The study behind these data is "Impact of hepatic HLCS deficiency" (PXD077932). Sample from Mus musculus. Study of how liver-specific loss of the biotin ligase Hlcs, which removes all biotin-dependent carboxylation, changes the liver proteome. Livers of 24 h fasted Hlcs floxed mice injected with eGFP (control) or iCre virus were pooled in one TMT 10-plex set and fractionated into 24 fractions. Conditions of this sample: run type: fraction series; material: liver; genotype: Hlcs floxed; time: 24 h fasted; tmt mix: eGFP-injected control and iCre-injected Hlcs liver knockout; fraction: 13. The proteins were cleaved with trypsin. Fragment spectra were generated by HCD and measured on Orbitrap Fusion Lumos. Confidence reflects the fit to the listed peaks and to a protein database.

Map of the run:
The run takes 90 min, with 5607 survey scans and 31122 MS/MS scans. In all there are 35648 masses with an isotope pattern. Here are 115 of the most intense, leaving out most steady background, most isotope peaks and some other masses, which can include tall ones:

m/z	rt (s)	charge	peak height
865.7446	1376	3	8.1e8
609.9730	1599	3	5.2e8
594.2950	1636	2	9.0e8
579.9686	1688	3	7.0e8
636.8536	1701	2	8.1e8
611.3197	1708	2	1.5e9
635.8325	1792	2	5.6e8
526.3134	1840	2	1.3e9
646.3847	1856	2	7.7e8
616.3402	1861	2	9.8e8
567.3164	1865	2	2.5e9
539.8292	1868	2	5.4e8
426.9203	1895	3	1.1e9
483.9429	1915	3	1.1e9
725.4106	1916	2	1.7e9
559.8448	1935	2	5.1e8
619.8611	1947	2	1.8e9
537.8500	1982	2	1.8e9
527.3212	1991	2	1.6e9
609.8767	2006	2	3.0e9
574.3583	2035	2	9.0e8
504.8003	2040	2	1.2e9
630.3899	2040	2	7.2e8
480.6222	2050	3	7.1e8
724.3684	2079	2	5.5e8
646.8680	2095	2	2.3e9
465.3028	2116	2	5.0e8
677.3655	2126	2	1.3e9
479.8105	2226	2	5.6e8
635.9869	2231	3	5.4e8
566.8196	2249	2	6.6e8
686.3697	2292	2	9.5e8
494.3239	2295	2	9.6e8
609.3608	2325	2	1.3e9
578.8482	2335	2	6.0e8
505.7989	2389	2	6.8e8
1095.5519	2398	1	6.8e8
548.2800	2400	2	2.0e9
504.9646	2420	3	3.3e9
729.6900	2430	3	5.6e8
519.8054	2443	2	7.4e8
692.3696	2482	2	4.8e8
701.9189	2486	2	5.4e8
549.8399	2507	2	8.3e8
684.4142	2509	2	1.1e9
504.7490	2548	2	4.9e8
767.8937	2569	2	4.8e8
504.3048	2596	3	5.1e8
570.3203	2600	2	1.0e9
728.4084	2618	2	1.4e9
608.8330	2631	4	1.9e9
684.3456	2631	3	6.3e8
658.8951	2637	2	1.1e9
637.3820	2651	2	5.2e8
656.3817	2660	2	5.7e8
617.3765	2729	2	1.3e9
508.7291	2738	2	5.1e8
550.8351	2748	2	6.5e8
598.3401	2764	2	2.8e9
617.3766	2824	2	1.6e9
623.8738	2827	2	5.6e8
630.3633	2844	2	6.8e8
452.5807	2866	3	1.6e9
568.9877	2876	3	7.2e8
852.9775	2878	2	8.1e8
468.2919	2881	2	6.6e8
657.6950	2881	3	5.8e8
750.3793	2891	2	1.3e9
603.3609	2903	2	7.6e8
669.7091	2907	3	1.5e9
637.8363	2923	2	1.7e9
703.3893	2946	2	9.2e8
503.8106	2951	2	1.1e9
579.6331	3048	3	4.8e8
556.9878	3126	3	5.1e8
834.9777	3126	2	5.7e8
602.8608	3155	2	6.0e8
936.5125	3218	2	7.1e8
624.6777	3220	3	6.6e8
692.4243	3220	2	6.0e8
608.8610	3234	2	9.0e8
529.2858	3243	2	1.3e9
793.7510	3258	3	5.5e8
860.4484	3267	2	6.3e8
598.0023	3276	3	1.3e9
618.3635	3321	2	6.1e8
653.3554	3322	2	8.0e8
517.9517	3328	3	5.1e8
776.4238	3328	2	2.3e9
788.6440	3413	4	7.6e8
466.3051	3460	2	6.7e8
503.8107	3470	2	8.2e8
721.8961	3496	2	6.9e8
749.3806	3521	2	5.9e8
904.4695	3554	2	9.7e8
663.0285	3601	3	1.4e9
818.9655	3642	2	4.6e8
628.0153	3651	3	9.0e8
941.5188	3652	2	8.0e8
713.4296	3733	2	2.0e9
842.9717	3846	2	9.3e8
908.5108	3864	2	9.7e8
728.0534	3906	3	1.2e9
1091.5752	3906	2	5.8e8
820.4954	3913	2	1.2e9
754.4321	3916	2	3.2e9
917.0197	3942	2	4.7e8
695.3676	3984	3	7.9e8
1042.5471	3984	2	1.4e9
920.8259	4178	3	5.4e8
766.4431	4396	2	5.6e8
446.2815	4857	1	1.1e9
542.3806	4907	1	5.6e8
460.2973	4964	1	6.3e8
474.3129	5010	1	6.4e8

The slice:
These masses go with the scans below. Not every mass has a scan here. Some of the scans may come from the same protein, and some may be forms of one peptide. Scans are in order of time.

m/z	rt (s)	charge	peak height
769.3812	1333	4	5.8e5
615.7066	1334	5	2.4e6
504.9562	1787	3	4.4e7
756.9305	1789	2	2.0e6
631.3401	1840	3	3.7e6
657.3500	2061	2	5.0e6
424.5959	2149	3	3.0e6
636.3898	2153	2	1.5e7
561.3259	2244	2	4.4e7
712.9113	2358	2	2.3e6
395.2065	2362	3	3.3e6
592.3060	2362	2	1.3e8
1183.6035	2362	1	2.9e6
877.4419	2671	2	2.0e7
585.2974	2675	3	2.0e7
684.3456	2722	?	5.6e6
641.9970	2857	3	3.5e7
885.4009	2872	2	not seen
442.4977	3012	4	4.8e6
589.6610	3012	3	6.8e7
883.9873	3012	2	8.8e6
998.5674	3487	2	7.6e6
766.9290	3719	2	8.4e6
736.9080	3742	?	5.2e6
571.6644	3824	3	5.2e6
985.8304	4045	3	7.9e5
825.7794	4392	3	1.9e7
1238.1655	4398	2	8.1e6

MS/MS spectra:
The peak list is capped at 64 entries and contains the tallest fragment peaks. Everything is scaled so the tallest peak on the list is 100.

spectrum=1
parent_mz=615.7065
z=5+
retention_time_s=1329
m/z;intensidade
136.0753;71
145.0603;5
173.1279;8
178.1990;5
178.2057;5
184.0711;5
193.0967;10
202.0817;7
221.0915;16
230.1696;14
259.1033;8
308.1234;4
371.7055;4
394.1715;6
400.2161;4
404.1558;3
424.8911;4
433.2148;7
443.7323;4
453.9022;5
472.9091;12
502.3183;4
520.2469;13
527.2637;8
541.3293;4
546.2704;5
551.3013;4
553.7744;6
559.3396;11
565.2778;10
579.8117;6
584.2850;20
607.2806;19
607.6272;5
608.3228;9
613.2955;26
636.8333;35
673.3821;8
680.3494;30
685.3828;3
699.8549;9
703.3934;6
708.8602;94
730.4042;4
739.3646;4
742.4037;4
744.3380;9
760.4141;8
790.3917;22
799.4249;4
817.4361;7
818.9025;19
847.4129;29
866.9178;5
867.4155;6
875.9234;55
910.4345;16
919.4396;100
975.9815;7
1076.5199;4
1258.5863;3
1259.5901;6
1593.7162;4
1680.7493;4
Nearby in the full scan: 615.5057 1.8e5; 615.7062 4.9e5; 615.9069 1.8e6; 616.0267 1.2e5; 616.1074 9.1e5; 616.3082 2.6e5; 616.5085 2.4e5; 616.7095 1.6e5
Call: YGSGGGSK(tmt)GGSISGGGYGSGGGK(tmt)HSSGGGSR (99%)
Identified fragments: 136.0753 imm. Y; 145.0603 GS internal; 184.0711 GSG-H2O internal; 193.0967 a2; 202.0817 GSG internal; 221.0915 b2; 230.1696 tag ion; 259.1033 GSGG internal; 308.1234 b3; 404.1558 b5-H2O; 424.8911 y12+++; 433.2148 y5; 453.9022 y13+++; 472.9091 y14+++; 502.3183 GSK(tmt) internal; 520.2469 y6; 527.2637 y15+++; 546.2704 y16+++; 551.3013 y9++; 553.7744 b11-H2O++; 559.3396 GGSK(tmt) internal; 565.2778 y17+++; 579.8117 y10++; 584.2850 y18+++; 607.2806 y7; 608.3228 y11++; 613.2955 y19+++; 636.8333 y12++; 680.3494 y13++; 699.8549 y14-H2O++; 708.8602 y14++; 739.3646 b16-H2O++; 744.3380 y8; 790.3917 y15++; 818.9025 y16++; 847.4129 y17++; 866.9178 y18-H2O++; 867.4155 y18-NH3++; 875.9234 y18++; 910.4345 y19-H2O++; 919.4396 y19++; 975.9815 y20++; 1076.5199 y23++

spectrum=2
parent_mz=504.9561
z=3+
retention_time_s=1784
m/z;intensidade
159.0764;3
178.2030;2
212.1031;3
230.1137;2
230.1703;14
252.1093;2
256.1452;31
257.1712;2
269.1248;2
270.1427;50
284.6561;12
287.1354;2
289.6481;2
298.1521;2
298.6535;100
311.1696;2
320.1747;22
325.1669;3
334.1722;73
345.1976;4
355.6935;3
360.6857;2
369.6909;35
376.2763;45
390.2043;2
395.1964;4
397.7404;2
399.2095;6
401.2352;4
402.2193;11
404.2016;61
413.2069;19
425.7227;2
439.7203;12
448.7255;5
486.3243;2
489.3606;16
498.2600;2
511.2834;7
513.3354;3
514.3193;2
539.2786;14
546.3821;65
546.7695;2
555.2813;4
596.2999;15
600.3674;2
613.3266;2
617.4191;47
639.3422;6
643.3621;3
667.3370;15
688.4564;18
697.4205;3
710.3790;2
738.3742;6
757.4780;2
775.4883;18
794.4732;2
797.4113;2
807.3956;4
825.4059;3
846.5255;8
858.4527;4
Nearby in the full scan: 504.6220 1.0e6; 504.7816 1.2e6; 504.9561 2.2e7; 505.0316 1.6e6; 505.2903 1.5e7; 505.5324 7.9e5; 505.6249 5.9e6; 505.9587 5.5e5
Call: (tmt)-N(deam)GHGAASAAGLK(tmt) (99%)
Identified fragments: 159.0764 AS internal; 212.1031 AAS-H2O internal; 230.1137 AAS internal; 230.1703 tag ion; 252.1093 GHG internal; 270.1427 b3++; 287.1354 GAAS internal; 289.6481 b4-H2O++; 298.6535 b4++; 325.1669 b5-H2O++; 334.1722 b5++; 345.1976 b1; 360.6857 b6-H2O++; 369.6909 b6++; 376.2763 y1; 402.2193 b2; 404.2016 b7-H2O++; 413.2069 b7++; 439.7203 b8-H2O++; 448.7255 b8++; 489.3606 y2; 511.2834 a3; 539.2786 b3; 546.3821 y3; 596.2999 b4; 617.4191 y4; 639.3422 a5; 667.3370 b5; 688.4564 y5; 710.3790 a6; 738.3742 b6; 757.4780 y6-H2O; 775.4883 y6; 797.4113 a7; 807.3956 b7-H2O; 825.4059 b7; 846.5255 y7

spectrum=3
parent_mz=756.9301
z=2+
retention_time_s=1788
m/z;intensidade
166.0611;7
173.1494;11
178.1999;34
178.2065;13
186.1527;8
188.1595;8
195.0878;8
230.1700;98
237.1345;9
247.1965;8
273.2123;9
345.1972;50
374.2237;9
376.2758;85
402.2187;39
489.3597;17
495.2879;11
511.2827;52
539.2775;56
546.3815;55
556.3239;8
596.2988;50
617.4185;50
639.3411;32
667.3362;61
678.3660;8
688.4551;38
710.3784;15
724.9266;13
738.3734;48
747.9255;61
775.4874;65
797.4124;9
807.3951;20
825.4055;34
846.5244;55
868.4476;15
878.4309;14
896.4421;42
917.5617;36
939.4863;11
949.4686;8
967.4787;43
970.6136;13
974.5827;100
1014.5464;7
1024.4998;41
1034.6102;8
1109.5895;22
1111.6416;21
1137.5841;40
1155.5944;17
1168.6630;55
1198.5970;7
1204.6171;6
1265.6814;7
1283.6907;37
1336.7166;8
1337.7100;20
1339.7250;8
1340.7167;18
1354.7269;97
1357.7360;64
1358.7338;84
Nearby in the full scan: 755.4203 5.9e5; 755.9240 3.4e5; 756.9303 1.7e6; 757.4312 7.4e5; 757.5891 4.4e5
The same neutral mass as scan 2, at another charge and at about the same time. Shared peaks include scan 2's b7, y1, y2, y3, y4, y5, y6 and y7.
Call: (tmt)-N(deam)GHGAASAAGLK(tmt) (99%)
Identified fragments: 195.0878 GH internal; 230.1700 tag ion; 345.1972 b1; 374.2237 a2; 376.2758 y1; 402.2187 b2; 489.3597 y2; 511.2827 a3; 539.2775 b3; 546.3815 y3; 556.3239 y10++; 596.2988 b4; 617.4185 y4; 639.3411 a5; 667.3362 b5; 688.4551 y5; 710.3784 a6; 738.3734 b6; 747.9255 p-H2O++; 775.4874 y6; 797.4124 a7; 807.3951 b7-H2O; 825.4055 b7; 846.5244 y7; 868.4476 a8; 878.4309 b8-H2O; 896.4421 b8; 917.5617 y8; 939.4863 a9; 949.4686 b9-H2O; 967.4787 b9; 974.5827 y9; 1024.4998 b10; 1109.5895 a11; 1111.6416 y10; 1137.5841 b11; 1168.6630 y11

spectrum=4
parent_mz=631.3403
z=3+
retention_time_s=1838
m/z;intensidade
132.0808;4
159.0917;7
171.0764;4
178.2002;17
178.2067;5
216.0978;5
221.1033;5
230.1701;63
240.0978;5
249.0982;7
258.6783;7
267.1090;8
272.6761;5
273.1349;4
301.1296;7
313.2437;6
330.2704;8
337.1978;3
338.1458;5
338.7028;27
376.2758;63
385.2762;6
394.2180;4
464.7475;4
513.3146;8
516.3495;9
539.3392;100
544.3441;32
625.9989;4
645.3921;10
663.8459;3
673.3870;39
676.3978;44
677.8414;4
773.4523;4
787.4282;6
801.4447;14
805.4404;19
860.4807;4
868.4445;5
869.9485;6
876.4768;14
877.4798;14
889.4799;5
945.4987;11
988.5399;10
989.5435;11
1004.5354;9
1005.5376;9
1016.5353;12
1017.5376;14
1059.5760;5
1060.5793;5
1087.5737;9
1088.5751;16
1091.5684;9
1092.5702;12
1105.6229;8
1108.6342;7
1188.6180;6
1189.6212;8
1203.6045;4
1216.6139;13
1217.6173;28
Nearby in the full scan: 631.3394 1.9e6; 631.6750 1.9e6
Call: K(tmt)WEQSGAAEHYK(tmt) (85%); or (tmt)-KWEQSGAAEHYK(tmt) (15%)
Positional isomers that this scan does not fully resolve.
Identified fragments (best match): 159.0917 imm. W; 216.0978 QS internal; 230.1701 tag ion; 249.0982 EH-H2O internal; 267.1090 EH internal; 272.6761 b2++; 273.1349 HY-CO internal; 301.1296 HY internal; 330.2704 a1; 337.1978 b3++; 338.1458 AEH internal; 338.7028 y3++; 376.2758 y1; 394.2180 y4-H2O++; 516.3495 a2; 539.3392 y2; 544.3441 b2; 645.3921 a3; 673.3870 b3; 676.3978 y3; 773.4523 a4; 787.4282 y4-H2O; 801.4447 b4; 805.4404 y4; 876.4768 y5; 877.4798 y5 isotope; 945.4987 b6; 988.5399 a7; 989.5435 a7 isotope; 1004.5354 y7; 1005.5376 y7 isotope; 1016.5353 b7; 1017.5376 b7 isotope; 1059.5760 a8; 1060.5793 a8 isotope; 1087.5737 b8; 1091.5684 y8; 1188.6180 a9; 1189.6212 a9 isotope; 1216.6139 b9

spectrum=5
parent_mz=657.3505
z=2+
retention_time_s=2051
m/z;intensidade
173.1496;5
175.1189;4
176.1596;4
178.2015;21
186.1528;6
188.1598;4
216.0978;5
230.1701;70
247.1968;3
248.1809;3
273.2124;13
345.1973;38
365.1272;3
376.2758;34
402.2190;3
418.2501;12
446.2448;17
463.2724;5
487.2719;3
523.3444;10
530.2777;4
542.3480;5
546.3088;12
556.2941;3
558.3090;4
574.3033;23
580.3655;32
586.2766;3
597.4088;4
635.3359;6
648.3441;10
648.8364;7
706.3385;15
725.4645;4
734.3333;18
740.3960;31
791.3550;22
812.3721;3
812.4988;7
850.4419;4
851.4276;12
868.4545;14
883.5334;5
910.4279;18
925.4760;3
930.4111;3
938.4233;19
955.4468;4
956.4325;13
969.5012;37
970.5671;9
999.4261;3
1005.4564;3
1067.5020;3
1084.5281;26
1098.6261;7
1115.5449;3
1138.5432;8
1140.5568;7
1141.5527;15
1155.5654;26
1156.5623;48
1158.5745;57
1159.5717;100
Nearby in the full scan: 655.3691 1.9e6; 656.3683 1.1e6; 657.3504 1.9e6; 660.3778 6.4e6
Call: (tmt)-DTQC(cam)GFK(tmt) (99%)
Identified fragments: 230.1701 tag ion; 345.1973 b1; 365.1272 C(cam)GF internal; 376.2758 y1; 418.2501 a2; 446.2448 b2; 523.3444 y2; 546.3088 a3; 556.2941 b3-H2O; 574.3033 b3; 580.3655 y3; 648.3441 p-H2O++; 648.8364 p-NH3++; 706.3385 a4; 734.3333 b4; 740.3960 y4; 791.3550 b5; 851.4276 y5-NH3; 868.4545 y5; 910.4279 a6; 938.4233 b6; 969.5012 y6

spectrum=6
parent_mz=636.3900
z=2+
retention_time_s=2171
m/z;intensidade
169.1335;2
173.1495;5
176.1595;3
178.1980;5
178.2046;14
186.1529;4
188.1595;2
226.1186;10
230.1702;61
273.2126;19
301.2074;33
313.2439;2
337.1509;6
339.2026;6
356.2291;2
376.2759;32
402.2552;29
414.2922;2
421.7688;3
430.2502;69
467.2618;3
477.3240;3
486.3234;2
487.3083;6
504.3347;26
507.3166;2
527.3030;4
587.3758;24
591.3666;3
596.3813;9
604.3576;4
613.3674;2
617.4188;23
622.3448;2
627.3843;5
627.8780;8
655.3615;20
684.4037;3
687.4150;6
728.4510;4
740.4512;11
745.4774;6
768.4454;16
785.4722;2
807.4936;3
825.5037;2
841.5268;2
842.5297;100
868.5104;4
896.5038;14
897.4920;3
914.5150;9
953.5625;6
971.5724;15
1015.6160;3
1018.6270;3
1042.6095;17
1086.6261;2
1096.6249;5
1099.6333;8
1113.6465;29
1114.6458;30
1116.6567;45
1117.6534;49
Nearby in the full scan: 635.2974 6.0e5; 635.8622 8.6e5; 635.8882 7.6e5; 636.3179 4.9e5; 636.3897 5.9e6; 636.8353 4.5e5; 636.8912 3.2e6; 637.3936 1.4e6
Call: (tmt)-AEPQLQK(tmt) (99%)
Identified fragments: 226.1186 PQ internal; 230.1702 tag ion; 273.2126 a1; 301.2074 b1; 339.2026 PQL internal; 376.2759 y1; 402.2552 a2; 421.7688 y5++; 430.2502 b2; 467.2618 PQLQ internal; 486.3234 y2-H2O; 487.3083 y2-NH3; 504.3347 y2; 527.3030 b3; 617.4188 y3; 627.3843 p-H2O++; 627.8780 p-NH3++; 655.3615 b4; 728.4510 y4-NH3; 740.4512 a5; 745.4774 y4; 768.4454 b5; 825.5037 y5-NH3; 842.5297 y5; 868.5104 a6; 896.5038 b6; 953.5625 y6-H2O; 971.5724 y6

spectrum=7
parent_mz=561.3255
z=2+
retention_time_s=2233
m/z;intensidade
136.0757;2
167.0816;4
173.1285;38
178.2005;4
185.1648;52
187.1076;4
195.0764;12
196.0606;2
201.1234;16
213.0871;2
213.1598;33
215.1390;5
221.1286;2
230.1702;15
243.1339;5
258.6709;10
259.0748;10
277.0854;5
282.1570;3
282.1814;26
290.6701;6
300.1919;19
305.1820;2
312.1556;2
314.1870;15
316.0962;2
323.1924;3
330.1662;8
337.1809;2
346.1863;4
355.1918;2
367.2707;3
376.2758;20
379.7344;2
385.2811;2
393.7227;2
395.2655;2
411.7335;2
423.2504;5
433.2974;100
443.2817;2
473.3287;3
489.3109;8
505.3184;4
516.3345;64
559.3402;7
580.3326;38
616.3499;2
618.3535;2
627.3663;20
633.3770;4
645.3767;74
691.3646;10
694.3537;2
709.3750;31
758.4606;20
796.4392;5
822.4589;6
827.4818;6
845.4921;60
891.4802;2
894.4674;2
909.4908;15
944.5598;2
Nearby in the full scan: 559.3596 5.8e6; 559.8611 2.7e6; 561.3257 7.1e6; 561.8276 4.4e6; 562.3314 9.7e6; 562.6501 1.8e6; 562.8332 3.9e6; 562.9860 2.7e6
Call: LVSLEM(ox)GK(tmt) (99%)
Identified fragments: 173.1285 SL-CO internal; 185.1648 a2; 187.1076 VS internal; 201.1234 SL internal; 213.1598 b2; 215.1390 LE-CO internal; 230.1702 tag ion; 243.1339 LE internal; 259.0748 EM(ox)-H2O internal; 277.0854 EM(ox) internal; 282.1814 b3-H2O; 300.1919 b3; 312.1556 SLE-H2O internal; 323.1924 y4-CH4SO++; 330.1662 SLE internal; 346.1863 y4-H2O++; 355.1918 y4++; 376.2758 y1; 379.7344 y5-CH4SO++; 395.2655 b4-H2O; 411.7335 y5++; 433.2974 y2; 516.3345 y3-CH4SO; 580.3326 y3; 645.3767 y4-CH4SO; 691.3646 y4-H2O; 709.3750 y4; 758.4606 y5-CH4SO; 822.4589 y5; 845.4921 y6-CH4SO; 891.4802 y6-H2O; 909.4908 y6; 944.5598 y7-CH4SO

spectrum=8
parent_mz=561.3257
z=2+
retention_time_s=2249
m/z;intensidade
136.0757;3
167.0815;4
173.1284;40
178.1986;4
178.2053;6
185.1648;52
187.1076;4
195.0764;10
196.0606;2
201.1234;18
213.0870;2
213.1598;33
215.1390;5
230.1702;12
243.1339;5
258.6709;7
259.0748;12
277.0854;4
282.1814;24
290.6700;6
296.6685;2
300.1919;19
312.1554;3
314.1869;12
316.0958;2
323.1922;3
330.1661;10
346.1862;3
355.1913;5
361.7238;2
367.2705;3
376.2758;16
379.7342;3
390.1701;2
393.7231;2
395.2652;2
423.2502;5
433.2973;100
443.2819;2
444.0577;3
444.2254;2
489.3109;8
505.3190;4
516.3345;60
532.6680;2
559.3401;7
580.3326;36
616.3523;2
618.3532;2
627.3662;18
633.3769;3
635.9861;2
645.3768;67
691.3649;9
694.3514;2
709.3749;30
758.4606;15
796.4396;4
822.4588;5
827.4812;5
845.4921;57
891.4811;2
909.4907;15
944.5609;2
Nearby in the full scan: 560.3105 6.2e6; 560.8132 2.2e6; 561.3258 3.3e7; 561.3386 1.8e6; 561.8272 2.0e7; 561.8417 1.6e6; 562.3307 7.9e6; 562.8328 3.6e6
Same precursor as scan 7 and at about the same time. The peaks in common include scan 7's b3, y1, y2, y3, y4, y4++, y5 and y6.
Call: LVSLEM(ox)GK(tmt) (99%)
Identified fragments: 173.1284 SL-CO internal; 185.1648 a2; 187.1076 VS internal; 201.1234 SL internal; 213.1598 b2; 215.1390 LE-CO internal; 230.1702 tag ion; 243.1339 LE internal; 259.0748 EM(ox)-H2O internal; 277.0854 EM(ox) internal; 282.1814 b3-H2O; 300.1919 b3; 312.1554 SLE-H2O internal; 323.1922 y4-CH4SO++; 330.1661 SLE internal; 346.1862 y4-H2O++; 355.1913 y4++; 376.2758 y1; 390.1701 LEM(ox) internal; 395.2652 b4-H2O; 433.2973 y2; 516.3345 y3-CH4SO; 580.3326 y3; 645.3768 y4-CH4SO; 691.3649 y4-H2O; 709.3749 y4; 758.4606 y5-CH4SO; 822.4588 y5; 845.4921 y6-CH4SO; 891.4811 y6-H2O; 909.4907 y6; 944.5609 y7-CH4SO

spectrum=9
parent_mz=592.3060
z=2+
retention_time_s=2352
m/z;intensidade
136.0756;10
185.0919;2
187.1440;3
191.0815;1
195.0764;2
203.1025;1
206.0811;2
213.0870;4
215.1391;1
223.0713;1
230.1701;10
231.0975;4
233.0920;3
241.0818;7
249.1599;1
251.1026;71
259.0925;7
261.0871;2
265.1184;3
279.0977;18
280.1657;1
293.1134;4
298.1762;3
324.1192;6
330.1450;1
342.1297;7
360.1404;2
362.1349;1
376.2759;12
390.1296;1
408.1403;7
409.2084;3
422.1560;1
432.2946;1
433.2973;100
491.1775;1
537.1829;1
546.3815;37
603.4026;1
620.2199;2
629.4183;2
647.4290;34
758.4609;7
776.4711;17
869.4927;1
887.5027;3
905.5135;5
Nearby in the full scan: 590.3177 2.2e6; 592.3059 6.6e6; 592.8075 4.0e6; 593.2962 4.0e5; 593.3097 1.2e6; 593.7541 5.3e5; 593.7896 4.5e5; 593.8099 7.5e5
Call: DYEETIGK(tmt) (99%)
Identified fragments: 136.0756 imm. Y; 187.1440 TI-CO internal; 203.1025 ET-CO internal; 213.0870 ET-H2O internal; 215.1391 TI internal; 230.1701 tag ion; 231.0975 ET internal; 241.0818 EE-H2O internal; 251.1026 a2; 259.0925 EE internal; 261.0871 b2-H2O; 265.1184 YE-CO internal; 279.0977 b2; 293.1134 YE internal; 342.1297 EET-H2O internal; 360.1404 EET internal; 376.2759 y1; 390.1296 b3-H2O; 408.1403 b3; 422.1560 YEE internal; 433.2973 y2; 537.1829 b4; 546.3815 y3; 620.2199 b5-H2O; 629.4183 y4-H2O; 647.4290 y4; 758.4609 y5-H2O; 776.4711 y5; 887.5027 y6-H2O; 905.5135 y6

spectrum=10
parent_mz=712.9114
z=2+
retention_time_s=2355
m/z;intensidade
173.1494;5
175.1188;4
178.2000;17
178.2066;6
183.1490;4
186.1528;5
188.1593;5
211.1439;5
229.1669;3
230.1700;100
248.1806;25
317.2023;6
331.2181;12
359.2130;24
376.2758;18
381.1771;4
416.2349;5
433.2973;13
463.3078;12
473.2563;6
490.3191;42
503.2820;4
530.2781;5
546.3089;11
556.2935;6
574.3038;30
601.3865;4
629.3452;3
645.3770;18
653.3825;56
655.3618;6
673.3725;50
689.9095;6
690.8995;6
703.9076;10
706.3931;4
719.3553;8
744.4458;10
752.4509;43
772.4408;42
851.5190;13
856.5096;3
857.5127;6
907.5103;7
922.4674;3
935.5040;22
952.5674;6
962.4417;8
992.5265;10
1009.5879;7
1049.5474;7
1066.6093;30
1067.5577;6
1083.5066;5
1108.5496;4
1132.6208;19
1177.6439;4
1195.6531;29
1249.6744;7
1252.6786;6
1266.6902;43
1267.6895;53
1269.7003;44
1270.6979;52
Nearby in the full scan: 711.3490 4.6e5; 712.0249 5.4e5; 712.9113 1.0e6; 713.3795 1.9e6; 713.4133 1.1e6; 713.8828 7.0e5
Call: (tmt)-Q(deam)GGTVVYGGK(tmt) (99%)
Identified fragments: 230.1700 tag ion; 331.2181 a1; 359.2130 b1; 376.2758 y1; 416.2349 b2; 433.2973 y2; 473.2563 b3; 490.3191 y3; 546.3089 a4; 556.2935 b4-H2O; 574.3038 b4; 645.3770 a5; 653.3825 y4; 655.3618 b5-H2O; 673.3725 b5; 703.9076 p-H2O++; 744.4458 a6; 752.4509 y5; 772.4408 b6; 851.5190 y6; 907.5103 a7; 935.5040 b7; 952.5674 y7; 992.5265 b8; 1009.5879 y8; 1049.5474 b9; 1066.6093 y9

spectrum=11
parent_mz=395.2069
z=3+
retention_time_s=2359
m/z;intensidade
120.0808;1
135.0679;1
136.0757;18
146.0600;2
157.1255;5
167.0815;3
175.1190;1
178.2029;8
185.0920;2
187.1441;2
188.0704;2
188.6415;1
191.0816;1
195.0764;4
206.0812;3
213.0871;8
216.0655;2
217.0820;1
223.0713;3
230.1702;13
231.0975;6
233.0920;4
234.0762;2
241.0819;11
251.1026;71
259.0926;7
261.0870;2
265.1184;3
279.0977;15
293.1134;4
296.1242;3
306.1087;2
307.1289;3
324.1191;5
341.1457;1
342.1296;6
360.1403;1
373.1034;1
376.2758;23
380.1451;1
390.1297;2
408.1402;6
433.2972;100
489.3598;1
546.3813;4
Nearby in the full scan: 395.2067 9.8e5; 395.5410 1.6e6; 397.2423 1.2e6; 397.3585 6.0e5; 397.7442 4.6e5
The same neutral mass as scan 9, at another charge and at about the same time. Recurring here: scan 9's b2, b3, y1, y2 and y3.
Call: DYEETIGK(tmt) (95%)
Identified fragments: 136.0757 imm. Y; 188.6415 y1++; 213.0871 ET-H2O internal; 230.1702 tag ion; 231.0975 ET internal; 241.0819 EE-H2O internal; 251.1026 a2; 259.0926 EE internal; 261.0870 b2-H2O; 265.1184 YE-CO internal; 279.0977 b2; 293.1134 YE internal; 342.1296 EET-H2O internal; 360.1403 EET internal; 376.2758 y1; 380.1451 a3; 390.1297 b3-H2O; 408.1402 b3; 433.2972 y2; 546.3813 y3

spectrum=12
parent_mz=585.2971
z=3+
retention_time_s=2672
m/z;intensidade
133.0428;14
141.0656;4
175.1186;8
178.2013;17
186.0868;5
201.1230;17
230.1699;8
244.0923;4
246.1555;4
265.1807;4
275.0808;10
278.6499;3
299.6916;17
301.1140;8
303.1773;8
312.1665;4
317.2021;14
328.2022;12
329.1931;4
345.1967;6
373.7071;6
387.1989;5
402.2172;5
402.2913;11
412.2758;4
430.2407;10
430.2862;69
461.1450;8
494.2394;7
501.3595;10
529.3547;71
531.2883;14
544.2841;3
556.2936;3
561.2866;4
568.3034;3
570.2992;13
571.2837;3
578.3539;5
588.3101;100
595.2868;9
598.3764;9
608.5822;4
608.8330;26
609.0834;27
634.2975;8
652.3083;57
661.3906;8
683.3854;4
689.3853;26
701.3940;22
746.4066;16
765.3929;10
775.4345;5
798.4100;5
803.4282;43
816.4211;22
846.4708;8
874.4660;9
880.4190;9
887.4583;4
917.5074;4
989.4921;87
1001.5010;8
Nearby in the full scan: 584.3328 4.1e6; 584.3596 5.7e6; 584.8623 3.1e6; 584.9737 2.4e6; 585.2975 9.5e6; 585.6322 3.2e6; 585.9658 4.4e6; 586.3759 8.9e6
Call: (tmt)-SLVC(cam)GGADIGTTM(ox)AR (99%)
Identified fragments: 133.0428 imm. C(cam); 175.1186 y1; 186.0868 GGA internal; 230.1699 tag ion; 244.0923 GAD internal; 246.1555 y2; 275.0808 C(cam)GG internal; 301.1140 GGAD internal; 317.2021 b1; 329.1931 y3-CH4SO; 402.2913 a2; 412.2758 b2-H2O; 430.2407 y4-CH4SO; 430.2862 b2; 494.2394 y4; 501.3595 a3; 529.3547 b3; 531.2883 y5-CH4SO; 588.3101 y6-CH4SO; 595.2868 y5; 634.2975 y6-H2O; 652.3083 y6; 661.3906 a4; 689.3853 b4; 701.3940 y7-CH4SO; 746.4066 b5; 765.3929 y7; 775.4345 a6; 803.4282 b6; 816.4211 y8-CH4SO; 846.4708 a7; 874.4660 b7; 880.4190 y8; 887.4583 y9-CH4SO; 989.4921 b8; 1001.5010 y11-CH4SO

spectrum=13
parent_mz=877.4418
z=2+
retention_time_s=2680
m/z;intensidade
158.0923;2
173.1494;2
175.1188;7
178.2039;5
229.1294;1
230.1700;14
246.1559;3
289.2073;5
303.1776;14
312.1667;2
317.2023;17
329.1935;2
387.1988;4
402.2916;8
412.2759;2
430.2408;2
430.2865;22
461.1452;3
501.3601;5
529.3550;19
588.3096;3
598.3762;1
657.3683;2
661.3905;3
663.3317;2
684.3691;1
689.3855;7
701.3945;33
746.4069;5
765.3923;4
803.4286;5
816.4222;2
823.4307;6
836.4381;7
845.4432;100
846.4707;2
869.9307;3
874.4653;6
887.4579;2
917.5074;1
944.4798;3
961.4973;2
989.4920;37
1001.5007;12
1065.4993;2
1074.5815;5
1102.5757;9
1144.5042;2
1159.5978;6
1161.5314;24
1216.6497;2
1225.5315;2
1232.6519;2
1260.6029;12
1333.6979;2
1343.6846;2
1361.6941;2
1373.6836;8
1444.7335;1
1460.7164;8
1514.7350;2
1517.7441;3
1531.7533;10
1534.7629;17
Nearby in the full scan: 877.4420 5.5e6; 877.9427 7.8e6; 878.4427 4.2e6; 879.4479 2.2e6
Same neutral mass as scan 12, at another charge and at about the same time. Recurring here: scan 12's b4, b5, b6, b7, b8, y1, y2 and y7.
Call: (tmt)-SLVC(cam)GGADIGTTM(ox)AR (99%)
Identified fragments: 158.0923 y1-NH3; 175.1188 y1; 229.1294 y2-NH3; 230.1700 tag ion; 246.1559 y2; 289.2073 a1; 317.2023 b1; 329.1935 y3-CH4SO; 402.2916 a2; 412.2759 b2-H2O; 430.2408 y4-CH4SO; 430.2865 b2; 501.3601 a3; 529.3550 b3; 588.3096 y6-CH4SO; 661.3905 a4; 689.3855 b4; 701.3945 y7-CH4SO; 746.4069 b5; 765.3923 y7; 803.4286 b6; 816.4222 y8-CH4SO; 845.4432 p-CH4SO++; 846.4707 a7; 874.4653 b7; 887.4579 y9-CH4SO; 944.4798 y10-CH4SO; 961.4973 a8; 989.4920 b8; 1001.5007 y11-CH4SO; 1065.4993 y11; 1074.5815 a9; 1102.5757 b9; 1159.5978 b10; 1161.5314 y12-CH4SO; 1225.5315 y12; 1260.6029 y13-CH4SO; 1333.6979 a12; 1343.6846 b12-H2O; 1361.6941 b12; 1373.6836 y14-CH4SO; 1444.7335 b13-CH4SO

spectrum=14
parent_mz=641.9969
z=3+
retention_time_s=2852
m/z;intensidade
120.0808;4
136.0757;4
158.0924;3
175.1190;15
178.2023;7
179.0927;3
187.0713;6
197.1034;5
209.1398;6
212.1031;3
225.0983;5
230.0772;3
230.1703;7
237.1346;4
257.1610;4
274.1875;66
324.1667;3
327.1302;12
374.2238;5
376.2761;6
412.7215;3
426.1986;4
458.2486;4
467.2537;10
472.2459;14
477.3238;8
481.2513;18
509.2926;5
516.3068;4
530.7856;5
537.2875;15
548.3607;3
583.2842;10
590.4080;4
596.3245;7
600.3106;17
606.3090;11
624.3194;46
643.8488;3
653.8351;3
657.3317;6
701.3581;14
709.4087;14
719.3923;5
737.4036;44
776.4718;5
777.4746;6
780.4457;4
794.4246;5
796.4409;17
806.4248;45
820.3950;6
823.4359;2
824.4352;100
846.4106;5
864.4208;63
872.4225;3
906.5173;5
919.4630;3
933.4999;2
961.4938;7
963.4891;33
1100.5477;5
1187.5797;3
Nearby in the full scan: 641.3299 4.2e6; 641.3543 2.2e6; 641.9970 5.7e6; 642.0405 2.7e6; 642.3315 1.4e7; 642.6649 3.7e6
Call: (tmt)-GSYSLSHVYTPNDVR (99%)
Identified fragments: 136.0757 imm. Y; 158.0924 y1-NH3; 175.1190 y1; 197.1034 SH-CO internal; 209.1398 HV-CO internal; 212.1031 PN internal; 225.0983 SH internal; 230.0772 ND internal; 230.1703 tag ion; 237.1346 HV internal; 257.1610 y2-NH3; 274.1875 y2; 324.1667 SHV internal; 327.1302 PND internal; 374.2238 b2; 426.1986 PNDV internal; 472.2459 b7-H2O++; 481.2513 b7++; 509.2926 a3; 530.7856 b8++; 537.2875 b3; 583.2842 y5-NH3; 596.3245 a4; 600.3106 y5; 606.3090 b4-H2O; 624.3194 b4; 653.8351 b10-H2O++; 701.3581 y6; 709.4087 a5; 719.3923 b5-H2O; 737.4036 b5; 796.4409 a6; 806.4248 b6-H2O; 824.4352 b6; 846.4106 y7-H2O; 864.4208 y7; 933.4999 a7; 961.4938 b7; 963.4891 y8; 1100.5477 y9; 1187.5797 y10

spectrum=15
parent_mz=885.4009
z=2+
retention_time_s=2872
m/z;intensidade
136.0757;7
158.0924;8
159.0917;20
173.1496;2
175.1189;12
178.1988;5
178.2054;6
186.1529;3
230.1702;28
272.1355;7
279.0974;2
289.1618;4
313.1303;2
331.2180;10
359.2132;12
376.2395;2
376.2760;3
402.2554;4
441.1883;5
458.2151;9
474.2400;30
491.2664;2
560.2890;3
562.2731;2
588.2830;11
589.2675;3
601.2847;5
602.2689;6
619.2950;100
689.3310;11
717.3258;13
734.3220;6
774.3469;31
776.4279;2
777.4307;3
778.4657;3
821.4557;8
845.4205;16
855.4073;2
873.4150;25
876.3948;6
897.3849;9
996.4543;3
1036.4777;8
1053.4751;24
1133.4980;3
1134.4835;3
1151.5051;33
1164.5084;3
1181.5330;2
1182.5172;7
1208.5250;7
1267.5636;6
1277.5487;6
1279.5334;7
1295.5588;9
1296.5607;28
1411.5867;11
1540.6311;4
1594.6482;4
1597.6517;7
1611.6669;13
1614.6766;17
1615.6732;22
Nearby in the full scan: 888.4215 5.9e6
Call: (tmt)-EDNEGVYN(deam)GSWGGR (99%)
Identified fragments: 136.0757 imm. Y; 158.0924 y1-NH3; 159.0917 imm. W; 175.1189 y1; 230.1702 tag ion; 272.1355 y3-NH3; 279.0974 YN(deam) internal; 289.1618 y3; 331.2180 a1; 359.2132 b1; 458.2151 y4-NH3; 474.2400 b2; 560.2890 a3; 562.2731 y5; 588.2830 b3; 601.2847 y6-H2O; 602.2689 y6-NH3; 619.2950 y6; 689.3310 a4; 717.3258 b4; 734.3220 y7; 774.3469 b5; 845.4205 a6; 855.4073 b6-H2O; 873.4150 b6; 876.3948 p-H2O++; 897.3849 y8; 996.4543 y9; 1036.4777 b7; 1053.4751 y10; 1133.4980 b8-H2O; 1134.4835 b8-NH3; 1151.5051 b8; 1164.5084 y11-H2O; 1182.5172 y11; 1208.5250 b9; 1267.5636 a10; 1277.5487 b10-H2O; 1279.5334 y12-NH3; 1295.5588 b10; 1296.5607 y12; 1411.5867 y13

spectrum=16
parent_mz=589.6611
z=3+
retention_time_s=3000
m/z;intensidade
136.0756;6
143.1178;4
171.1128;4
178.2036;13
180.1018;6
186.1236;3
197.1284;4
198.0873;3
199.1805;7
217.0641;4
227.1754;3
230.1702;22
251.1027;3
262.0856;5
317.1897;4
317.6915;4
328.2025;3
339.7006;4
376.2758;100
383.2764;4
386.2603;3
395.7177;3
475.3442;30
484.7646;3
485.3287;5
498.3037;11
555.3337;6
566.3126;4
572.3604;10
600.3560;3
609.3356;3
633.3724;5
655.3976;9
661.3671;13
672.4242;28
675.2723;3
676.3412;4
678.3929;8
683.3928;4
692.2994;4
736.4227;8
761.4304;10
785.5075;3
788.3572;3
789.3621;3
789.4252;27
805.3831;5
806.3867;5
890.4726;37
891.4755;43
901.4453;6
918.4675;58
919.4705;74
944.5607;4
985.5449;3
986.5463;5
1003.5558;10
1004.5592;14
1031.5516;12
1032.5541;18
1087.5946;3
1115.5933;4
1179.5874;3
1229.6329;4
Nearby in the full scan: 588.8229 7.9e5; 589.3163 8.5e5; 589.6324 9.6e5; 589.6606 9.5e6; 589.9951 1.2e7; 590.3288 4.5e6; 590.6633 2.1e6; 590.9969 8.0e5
Call: LLRDYQELM(ox)NVK(tmt) (99%)
Identified fragments: 136.0756 imm. Y; 199.1805 a2; 227.1754 b2; 230.1702 tag ion; 262.0856 M(ox)N internal; 376.2758 y1; 383.2764 b3; 475.3442 y2; 498.3037 b4; 572.3604 y3-NH3; 633.3724 a5; 661.3671 b5; 672.4242 y4-CH4SO; 736.4227 y4; 761.4304 a6; 785.5075 y5-CH4SO; 789.4252 b6; 890.4726 a7; 901.4453 b7-NH3; 918.4675 b7; 1003.5558 a8; 1031.5516 b8

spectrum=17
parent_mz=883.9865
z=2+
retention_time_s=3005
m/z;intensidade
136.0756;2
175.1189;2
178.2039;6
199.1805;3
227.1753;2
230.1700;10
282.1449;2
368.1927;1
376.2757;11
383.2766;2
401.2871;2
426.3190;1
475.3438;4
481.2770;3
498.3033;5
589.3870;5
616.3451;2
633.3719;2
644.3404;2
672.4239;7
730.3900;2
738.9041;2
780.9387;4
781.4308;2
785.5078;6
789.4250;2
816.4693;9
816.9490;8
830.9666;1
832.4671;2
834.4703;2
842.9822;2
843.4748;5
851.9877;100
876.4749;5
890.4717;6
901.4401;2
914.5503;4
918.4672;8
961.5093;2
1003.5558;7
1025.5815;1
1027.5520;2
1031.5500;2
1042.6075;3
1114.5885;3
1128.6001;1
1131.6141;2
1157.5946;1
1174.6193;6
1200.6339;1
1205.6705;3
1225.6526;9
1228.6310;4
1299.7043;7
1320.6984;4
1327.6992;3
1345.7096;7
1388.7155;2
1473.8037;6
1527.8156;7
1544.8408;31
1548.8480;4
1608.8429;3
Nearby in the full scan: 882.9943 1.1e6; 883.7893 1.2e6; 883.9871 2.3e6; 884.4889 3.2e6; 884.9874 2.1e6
The same neutral mass as scan 16, in a different charge state and at about the same time. Shared peaks include scan 16's b2, b3, b4, b6, b7, b8, y1 and y2.
Call: LLRDYQELM(ox)NVK(tmt) (99%)
Identified fragments: 136.0756 imm. Y; 199.1805 a2; 227.1753 b2; 230.1700 tag ion; 376.2757 y1; 383.2766 b3; 475.3438 y2; 481.2770 b4-NH3; 498.3033 b4; 589.3870 y3; 644.3404 b5-NH3; 672.4239 y4-CH4SO; 785.5078 y5-CH4SO; 789.4250 b6; 851.9877 p-CH4SO++; 890.4717 a7; 901.4401 b7-NH3; 914.5503 y6-CH4SO; 918.4672 b7; 1003.5558 a8; 1031.5500 b8; 1042.6075 y7-CH4SO; 1114.5885 b9-CH4SO; 1205.6705 y8-CH4SO; 1228.6310 b10-CH4SO; 1320.6984 y9-CH4SO; 1327.6992 b11-CH4SO

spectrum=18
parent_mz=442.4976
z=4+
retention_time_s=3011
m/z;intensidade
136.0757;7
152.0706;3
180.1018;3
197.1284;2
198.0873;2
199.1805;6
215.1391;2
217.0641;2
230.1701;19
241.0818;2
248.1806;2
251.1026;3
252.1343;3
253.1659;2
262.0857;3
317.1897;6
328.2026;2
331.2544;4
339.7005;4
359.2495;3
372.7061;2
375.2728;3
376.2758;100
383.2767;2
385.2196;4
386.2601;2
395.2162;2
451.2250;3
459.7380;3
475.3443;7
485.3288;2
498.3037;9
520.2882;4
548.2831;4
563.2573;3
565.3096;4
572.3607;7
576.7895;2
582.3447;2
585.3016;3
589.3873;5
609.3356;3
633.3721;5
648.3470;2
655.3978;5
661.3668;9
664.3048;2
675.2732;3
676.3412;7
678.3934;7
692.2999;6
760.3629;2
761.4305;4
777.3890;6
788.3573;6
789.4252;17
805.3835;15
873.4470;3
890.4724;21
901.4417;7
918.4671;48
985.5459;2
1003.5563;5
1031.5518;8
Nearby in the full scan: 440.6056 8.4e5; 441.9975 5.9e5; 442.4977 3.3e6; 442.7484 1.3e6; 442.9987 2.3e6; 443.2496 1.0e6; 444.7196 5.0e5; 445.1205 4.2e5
Same neutral mass as scan 16, at another charge and at about the same time. Shared peaks include that scan's b3, b4, b5, b6, b7, b8, y1 and y2.
Call: LLRDYQELM(ox)NVK(tmt) (99%)
Identified fragments: 136.0757 imm. Y; 199.1805 a2; 230.1701 tag ion; 262.0857 M(ox)N internal; 359.2495 y1-NH3; 376.2758 y1; 383.2767 b3; 385.2196 LRD internal; 395.2162 b6++; 451.2250 b7-NH3++; 459.7380 b7++; 475.3443 y2; 498.3037 b4; 548.2831 LRDY internal; 563.2573 RDYQ internal; 572.3607 y3-NH3; 589.3873 y3; 633.3721 a5; 661.3668 b5; 761.4305 a6; 789.4252 b6; 890.4724 a7; 901.4417 b7-NH3; 918.4671 b7; 1003.5563 a8; 1031.5518 b8

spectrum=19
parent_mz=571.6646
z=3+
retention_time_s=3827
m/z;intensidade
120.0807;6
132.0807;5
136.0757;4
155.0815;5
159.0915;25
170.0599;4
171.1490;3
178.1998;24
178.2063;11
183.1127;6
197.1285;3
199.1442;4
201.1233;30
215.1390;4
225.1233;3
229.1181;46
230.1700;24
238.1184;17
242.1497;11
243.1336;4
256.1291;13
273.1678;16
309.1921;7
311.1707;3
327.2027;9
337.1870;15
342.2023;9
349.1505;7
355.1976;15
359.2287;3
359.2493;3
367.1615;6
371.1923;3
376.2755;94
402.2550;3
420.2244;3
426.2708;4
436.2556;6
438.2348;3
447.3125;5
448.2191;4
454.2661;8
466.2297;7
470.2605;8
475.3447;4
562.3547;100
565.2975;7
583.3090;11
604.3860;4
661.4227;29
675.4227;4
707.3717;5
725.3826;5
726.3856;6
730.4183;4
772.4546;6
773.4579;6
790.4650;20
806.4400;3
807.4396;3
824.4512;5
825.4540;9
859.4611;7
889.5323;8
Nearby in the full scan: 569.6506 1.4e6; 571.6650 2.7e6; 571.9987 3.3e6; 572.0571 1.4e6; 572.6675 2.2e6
Call: VELQPGTVVEVWK(tmt) (99%)
Identified fragments: 155.0815 PG internal; 159.0915 imm. W; 171.1490 VV-CO internal; 199.1442 VV internal; 201.1233 a2; 215.1390 EL-CO internal; 225.1233 EL-H2O internal; 229.1181 b2; 230.1700 tag ion; 238.1184 PGT-H2O internal; 242.1497 LQ internal; 243.1336 EL internal; 256.1291 PGT internal; 273.1678 y2-NH3++; 342.2023 b3; 355.1976 PGTV internal; 359.2493 y1-NH3; 371.1923 ELQ internal; 376.2755 y1; 454.2661 PGTVV internal; 470.2605 b4; 562.3547 y2; 583.3090 PGTVVE internal; 661.4227 y3; 707.3717 b7-H2O; 725.3826 b7; 772.4546 y4-H2O; 790.4650 y4; 806.4400 b8-H2O; 807.4396 b8-H2O isotope; 824.4512 b8; 889.5323 y5

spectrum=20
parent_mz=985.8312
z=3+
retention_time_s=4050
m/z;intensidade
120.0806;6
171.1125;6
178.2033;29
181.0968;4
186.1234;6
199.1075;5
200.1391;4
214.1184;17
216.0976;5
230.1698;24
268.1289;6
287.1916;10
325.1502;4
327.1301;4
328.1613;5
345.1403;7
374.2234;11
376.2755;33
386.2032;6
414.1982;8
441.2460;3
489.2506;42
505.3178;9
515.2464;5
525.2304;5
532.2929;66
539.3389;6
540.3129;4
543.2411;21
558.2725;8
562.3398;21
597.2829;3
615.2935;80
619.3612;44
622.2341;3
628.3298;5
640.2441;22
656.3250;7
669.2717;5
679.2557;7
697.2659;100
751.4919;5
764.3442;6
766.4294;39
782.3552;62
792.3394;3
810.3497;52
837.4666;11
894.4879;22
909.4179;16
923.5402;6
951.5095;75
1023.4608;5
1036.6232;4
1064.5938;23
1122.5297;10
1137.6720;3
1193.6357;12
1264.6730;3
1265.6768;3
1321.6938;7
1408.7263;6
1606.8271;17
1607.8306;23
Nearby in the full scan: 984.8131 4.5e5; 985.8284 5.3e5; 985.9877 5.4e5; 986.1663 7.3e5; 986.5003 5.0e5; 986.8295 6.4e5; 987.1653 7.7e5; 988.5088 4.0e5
Call: (tmt)-GSDC(triox)GIVNVNIPTSGAEIGGAFGGEK(tmt) (90%)
Identified fragments: 120.0806 imm. F; 171.1125 GI internal; 181.0968 PT-H2O internal; 186.1234 VN-CO internal; 199.1075 PT internal; 214.1184 VN internal; 216.0976 SGA internal; 230.1698 tag ion; 287.1916 b1; 328.1613 NVN internal; 345.1403 SGAE internal; 374.2234 b2; 376.2755 y1; 414.1982 PTSGA internal; 441.2460 NVNI internal; 489.2506 b3; 505.3178 y2; 543.2411 PTSGAE internal; 562.3398 y3; 619.3612 y4; 622.2341 b4-H2O; 640.2441 b4; 669.2717 a5; 679.2557 b5-H2O; 697.2659 b5; 766.4294 y5; 782.3552 a6; 792.3394 b6-H2O; 810.3497 b6; 837.4666 y6; 894.4879 y7; 909.4179 b7; 951.5095 y8; 1023.4608 b8; 1064.5938 y9; 1122.5297 b9; 1193.6357 y10; 1264.6730 y11; 1265.6768 y11 isotope; 1321.6938 y12; 1408.7263 y13; 1606.8271 y15; 1607.8306 y15 isotope

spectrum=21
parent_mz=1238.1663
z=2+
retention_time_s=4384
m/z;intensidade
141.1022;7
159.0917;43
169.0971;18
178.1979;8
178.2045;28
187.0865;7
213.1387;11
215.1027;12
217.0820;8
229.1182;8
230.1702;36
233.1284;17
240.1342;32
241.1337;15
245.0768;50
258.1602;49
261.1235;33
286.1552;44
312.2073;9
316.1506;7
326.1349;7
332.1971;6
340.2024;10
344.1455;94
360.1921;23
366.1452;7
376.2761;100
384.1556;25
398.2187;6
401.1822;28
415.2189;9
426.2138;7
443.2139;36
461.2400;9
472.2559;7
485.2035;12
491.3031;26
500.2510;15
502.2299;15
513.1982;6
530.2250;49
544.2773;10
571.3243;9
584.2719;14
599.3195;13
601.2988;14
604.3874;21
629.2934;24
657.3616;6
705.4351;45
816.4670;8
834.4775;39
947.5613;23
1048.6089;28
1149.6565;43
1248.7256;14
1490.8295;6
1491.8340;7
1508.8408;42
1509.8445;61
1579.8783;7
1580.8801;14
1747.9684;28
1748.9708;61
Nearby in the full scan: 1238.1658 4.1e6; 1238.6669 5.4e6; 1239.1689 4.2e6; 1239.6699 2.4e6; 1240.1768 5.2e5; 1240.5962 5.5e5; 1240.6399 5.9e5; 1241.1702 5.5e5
Call: WVDEVVPAAPYVTTLETLDK(tmt) (99%)
Identified fragments: 141.1022 PA-CO internal; 159.0917 imm. W; 169.0971 PA internal; 215.1027 VD internal; 217.0820 DE-CO internal; 229.1182 EV internal; 230.1702 tag ion; 233.1284 PY-CO internal; 240.1342 PAA internal; 245.0768 DE internal; 258.1602 a2; 261.1235 PY internal; 286.1552 b2; 326.1349 VDE-H2O internal; 344.1455 VDE internal; 360.1921 PYV internal; 376.2761 y1; 401.1822 b3; 443.2139 VDEV internal; 461.2400 PYVT internal; 491.3031 y2; 500.2510 PAAPY internal; 502.2299 a4; 530.2250 b4; 599.3195 PAAPYV internal; 601.2988 a5; 604.3874 y3; 629.2934 b5; 705.4351 y4; 816.4670 y5-H2O; 834.4775 y5; 947.5613 y6; 1048.6089 y7; 1149.6565 y8; 1248.7256 y9; 1490.8295 y11-H2O; 1491.8340 y11-H2O isotope; 1508.8408 y11; 1509.8445 y11 isotope; 1579.8783 y12; 1747.9684 y14

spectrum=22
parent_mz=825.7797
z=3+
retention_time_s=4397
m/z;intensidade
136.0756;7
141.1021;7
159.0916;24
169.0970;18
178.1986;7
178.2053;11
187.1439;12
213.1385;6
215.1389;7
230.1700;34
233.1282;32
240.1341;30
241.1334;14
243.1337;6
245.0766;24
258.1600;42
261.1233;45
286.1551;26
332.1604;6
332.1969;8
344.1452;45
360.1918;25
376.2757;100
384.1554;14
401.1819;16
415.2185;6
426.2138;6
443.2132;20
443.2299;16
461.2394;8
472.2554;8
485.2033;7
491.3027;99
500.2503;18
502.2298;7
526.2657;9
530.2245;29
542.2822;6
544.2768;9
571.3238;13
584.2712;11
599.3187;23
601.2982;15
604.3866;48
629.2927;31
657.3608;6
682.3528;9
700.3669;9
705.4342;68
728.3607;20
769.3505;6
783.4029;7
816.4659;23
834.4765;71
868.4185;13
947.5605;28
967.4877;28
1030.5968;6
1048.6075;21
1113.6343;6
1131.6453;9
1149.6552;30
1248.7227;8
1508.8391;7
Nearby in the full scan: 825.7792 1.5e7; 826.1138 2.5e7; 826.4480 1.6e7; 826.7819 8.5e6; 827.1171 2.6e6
The same neutral mass as scan 21, at another charge and at about the same time. Shared peaks include that scan's y3, y4, y5, y6, y7, y8, y9 and y11.
Call: WVDEVVPAAPYVTTLETLDK(tmt) (99%)
Identified fragments: 136.0756 imm. Y; 141.1021 PA-CO internal; 159.0916 imm. W; 169.0970 PA internal; 187.1439 TL-CO internal; 215.1389 TL internal; 230.1700 tag ion; 233.1282 PY-CO internal; 240.1341 PAA internal; 243.1337 LE internal; 245.0766 DE internal; 258.1600 a2; 261.1233 PY internal; 286.1551 b2; 332.1604 APY internal; 344.1452 VDE internal; 360.1918 PYV internal; 376.2757 y1; 401.1819 b3; 443.2132 VDEV internal; 461.2394 PYVT internal; 491.3027 y2; 500.2503 PAAPY internal; 502.2298 a4; 530.2245 b4; 599.3187 PAAPYV internal; 601.2982 a5; 604.3866 y3; 629.2927 b5; 700.3669 a6; 705.4342 y4; 728.3607 b6; 816.4659 y5-H2O; 834.4765 y5; 947.5605 y6; 967.4877 b9; 1030.5968 y7-H2O; 1048.6075 y7; 1131.6453 y8-H2O; 1149.6552 y8; 1248.7227 y9; 1508.8391 y11

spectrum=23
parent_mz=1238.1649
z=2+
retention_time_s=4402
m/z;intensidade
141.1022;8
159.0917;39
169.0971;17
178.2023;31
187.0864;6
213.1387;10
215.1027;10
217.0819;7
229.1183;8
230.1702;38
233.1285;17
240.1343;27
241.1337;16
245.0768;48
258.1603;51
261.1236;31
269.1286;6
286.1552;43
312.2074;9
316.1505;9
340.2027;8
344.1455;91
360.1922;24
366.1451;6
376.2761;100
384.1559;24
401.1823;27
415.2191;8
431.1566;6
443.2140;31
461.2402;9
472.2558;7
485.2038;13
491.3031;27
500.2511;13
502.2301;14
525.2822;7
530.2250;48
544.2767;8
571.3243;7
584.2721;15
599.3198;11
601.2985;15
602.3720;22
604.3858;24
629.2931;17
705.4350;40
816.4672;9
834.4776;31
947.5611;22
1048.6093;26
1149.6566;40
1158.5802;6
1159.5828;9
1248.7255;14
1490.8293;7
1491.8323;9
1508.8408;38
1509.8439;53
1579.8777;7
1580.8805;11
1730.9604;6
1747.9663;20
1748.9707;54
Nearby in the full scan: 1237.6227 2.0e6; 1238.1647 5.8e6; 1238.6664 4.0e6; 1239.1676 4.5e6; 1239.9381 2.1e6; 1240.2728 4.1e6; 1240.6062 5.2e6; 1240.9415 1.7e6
Same neutral mass as scan 22, in a different charge state and at about the same time. The peaks in common include that scan's y3, y4, y5, y6, y7, y8, y9 and y11.
Call: WVDEVVPAAPYVTTLETLDK(tmt) (99%)
Identified fragments: 141.1022 PA-CO internal; 159.0917 imm. W; 169.0971 PA internal; 215.1027 VD internal; 217.0819 DE-CO internal; 229.1183 EV internal; 230.1702 tag ion; 233.1285 PY-CO internal; 240.1343 PAA internal; 245.0768 DE internal; 258.1603 a2; 261.1236 PY internal; 286.1552 b2; 344.1455 VDE internal; 360.1922 PYV internal; 376.2761 y1; 401.1823 b3; 443.2140 VDEV internal; 461.2402 PYVT internal; 491.3031 y2; 500.2511 PAAPY internal; 502.2301 a4; 530.2250 b4; 599.3198 PAAPYV internal; 601.2985 a5; 604.3858 y3; 629.2931 b5; 705.4350 y4; 816.4672 y5-H2O; 834.4776 y5; 947.5611 y6; 1048.6093 y7; 1149.6566 y8; 1248.7255 y9; 1490.8293 y11-H2O; 1491.8323 y11-H2O isotope; 1508.8408 y11; 1509.8439 y11 isotope; 1579.8777 y12; 1580.8805 y12 isotope; 1747.9663 y14

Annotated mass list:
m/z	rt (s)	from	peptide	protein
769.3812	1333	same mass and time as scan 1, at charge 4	YGSGGGSK(tmt)GGSISGGGYGSGGGK(tmt)HSSGGGSR	KRT2 of Homo sapiens (or a close relative), a contaminant
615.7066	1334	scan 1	YGSGGGSK(tmt)GGSISGGGYGSGGGK(tmt)HSSGGGSR	KRT2 of Homo sapiens (or a close relative), a contaminant
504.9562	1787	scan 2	(tmt)-N(deam)GHGAASAAGLK(tmt)	Pcyt2
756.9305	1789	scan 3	(tmt)-N(deam)GHGAASAAGLK(tmt)	Pcyt2
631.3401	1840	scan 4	K(tmt)WEQSGAAEHYK(tmt) (site uncertain)	H2-D1
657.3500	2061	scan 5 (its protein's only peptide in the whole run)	(tmt)-DTQC(cam)GFK(tmt)	Alg5 (rests on one peptide)
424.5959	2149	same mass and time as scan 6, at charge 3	(tmt)-AEPQLQK(tmt)	Hexb
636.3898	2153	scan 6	(tmt)-AEPQLQK(tmt)	Hexb
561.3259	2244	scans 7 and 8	LVSLEM(ox)GK(tmt)	Aldh7a1
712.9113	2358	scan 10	(tmt)-Q(deam)GGTVVYGGK(tmt)	Aldh7a1
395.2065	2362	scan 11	DYEETIGK(tmt)	Aldh7a1
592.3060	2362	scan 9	DYEETIGK(tmt)	Aldh7a1
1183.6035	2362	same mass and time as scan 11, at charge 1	DYEETIGK(tmt)	Aldh7a1
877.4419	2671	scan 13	(tmt)-SLVC(cam)GGADIGTTM(ox)AR	Aldh7a1
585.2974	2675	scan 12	(tmt)-SLVC(cam)GGADIGTTM(ox)AR	Aldh7a1
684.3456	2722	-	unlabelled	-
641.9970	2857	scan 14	(tmt)-GSYSLSHVYTPNDVR	Hexb
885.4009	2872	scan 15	(tmt)-EDNEGVYN(deam)GSWGGR	Aldh7a1
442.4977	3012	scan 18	LLRDYQELM(ox)NVK(tmt)	KRT2 of Homo sapiens (or a close relative), a contaminant
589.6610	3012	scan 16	LLRDYQELM(ox)NVK(tmt)	KRT2 of Homo sapiens (or a close relative), a contaminant
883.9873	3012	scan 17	LLRDYQELM(ox)NVK(tmt)	KRT2 of Homo sapiens (or a close relative), a contaminant
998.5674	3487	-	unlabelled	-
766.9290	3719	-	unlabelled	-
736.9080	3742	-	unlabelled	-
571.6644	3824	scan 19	VELQPGTVVEVWK(tmt)	Hexb
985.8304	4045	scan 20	(tmt)-GSDC(triox)GIVNVNIPTSGAEIGGAFGGEK(tmt)	Aldh7a1
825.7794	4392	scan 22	WVDEVVPAAPYVTTLETLDK(tmt)	Pcyt2
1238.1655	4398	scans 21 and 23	WVDEVVPAAPYVTTLETLDK(tmt)	Pcyt2

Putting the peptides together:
- Scans 1, 16, 17 and 18: 2 peptides of Keratin, type II cytoskeletal 2 epidermal (KRT2, P35908, Homo sapiens), a common contaminant. These scans cover residues 459-470 and 573-603 of its 639 residues.
- Scans 2, 3, 21, 22 and 23: 2 peptides of Ethanolamine-phosphate cytidylyltransferase (Pcyt2, Q922E4). These scans cover residues 4-15 and 85-104 of its 404 residues.
- Scans 6, 14 and 19: 3 peptides of Beta-hexosaminidase subunit beta (Hexb, P20060). These scans cover residues 99-105, 237-251 and 392-404 of its 536 residues.
- Scans 7, 8, 9, 10, 11, 12, 13, 15 and 20: 6 peptides of Alpha-aminoadipic semialdehyde dehydrogenase (Aldh7a1, Q9DBF1). These scans cover residues 49-62, 87-94, 131-138, 249-263, 391-400 and 475-500 of its 539 residues.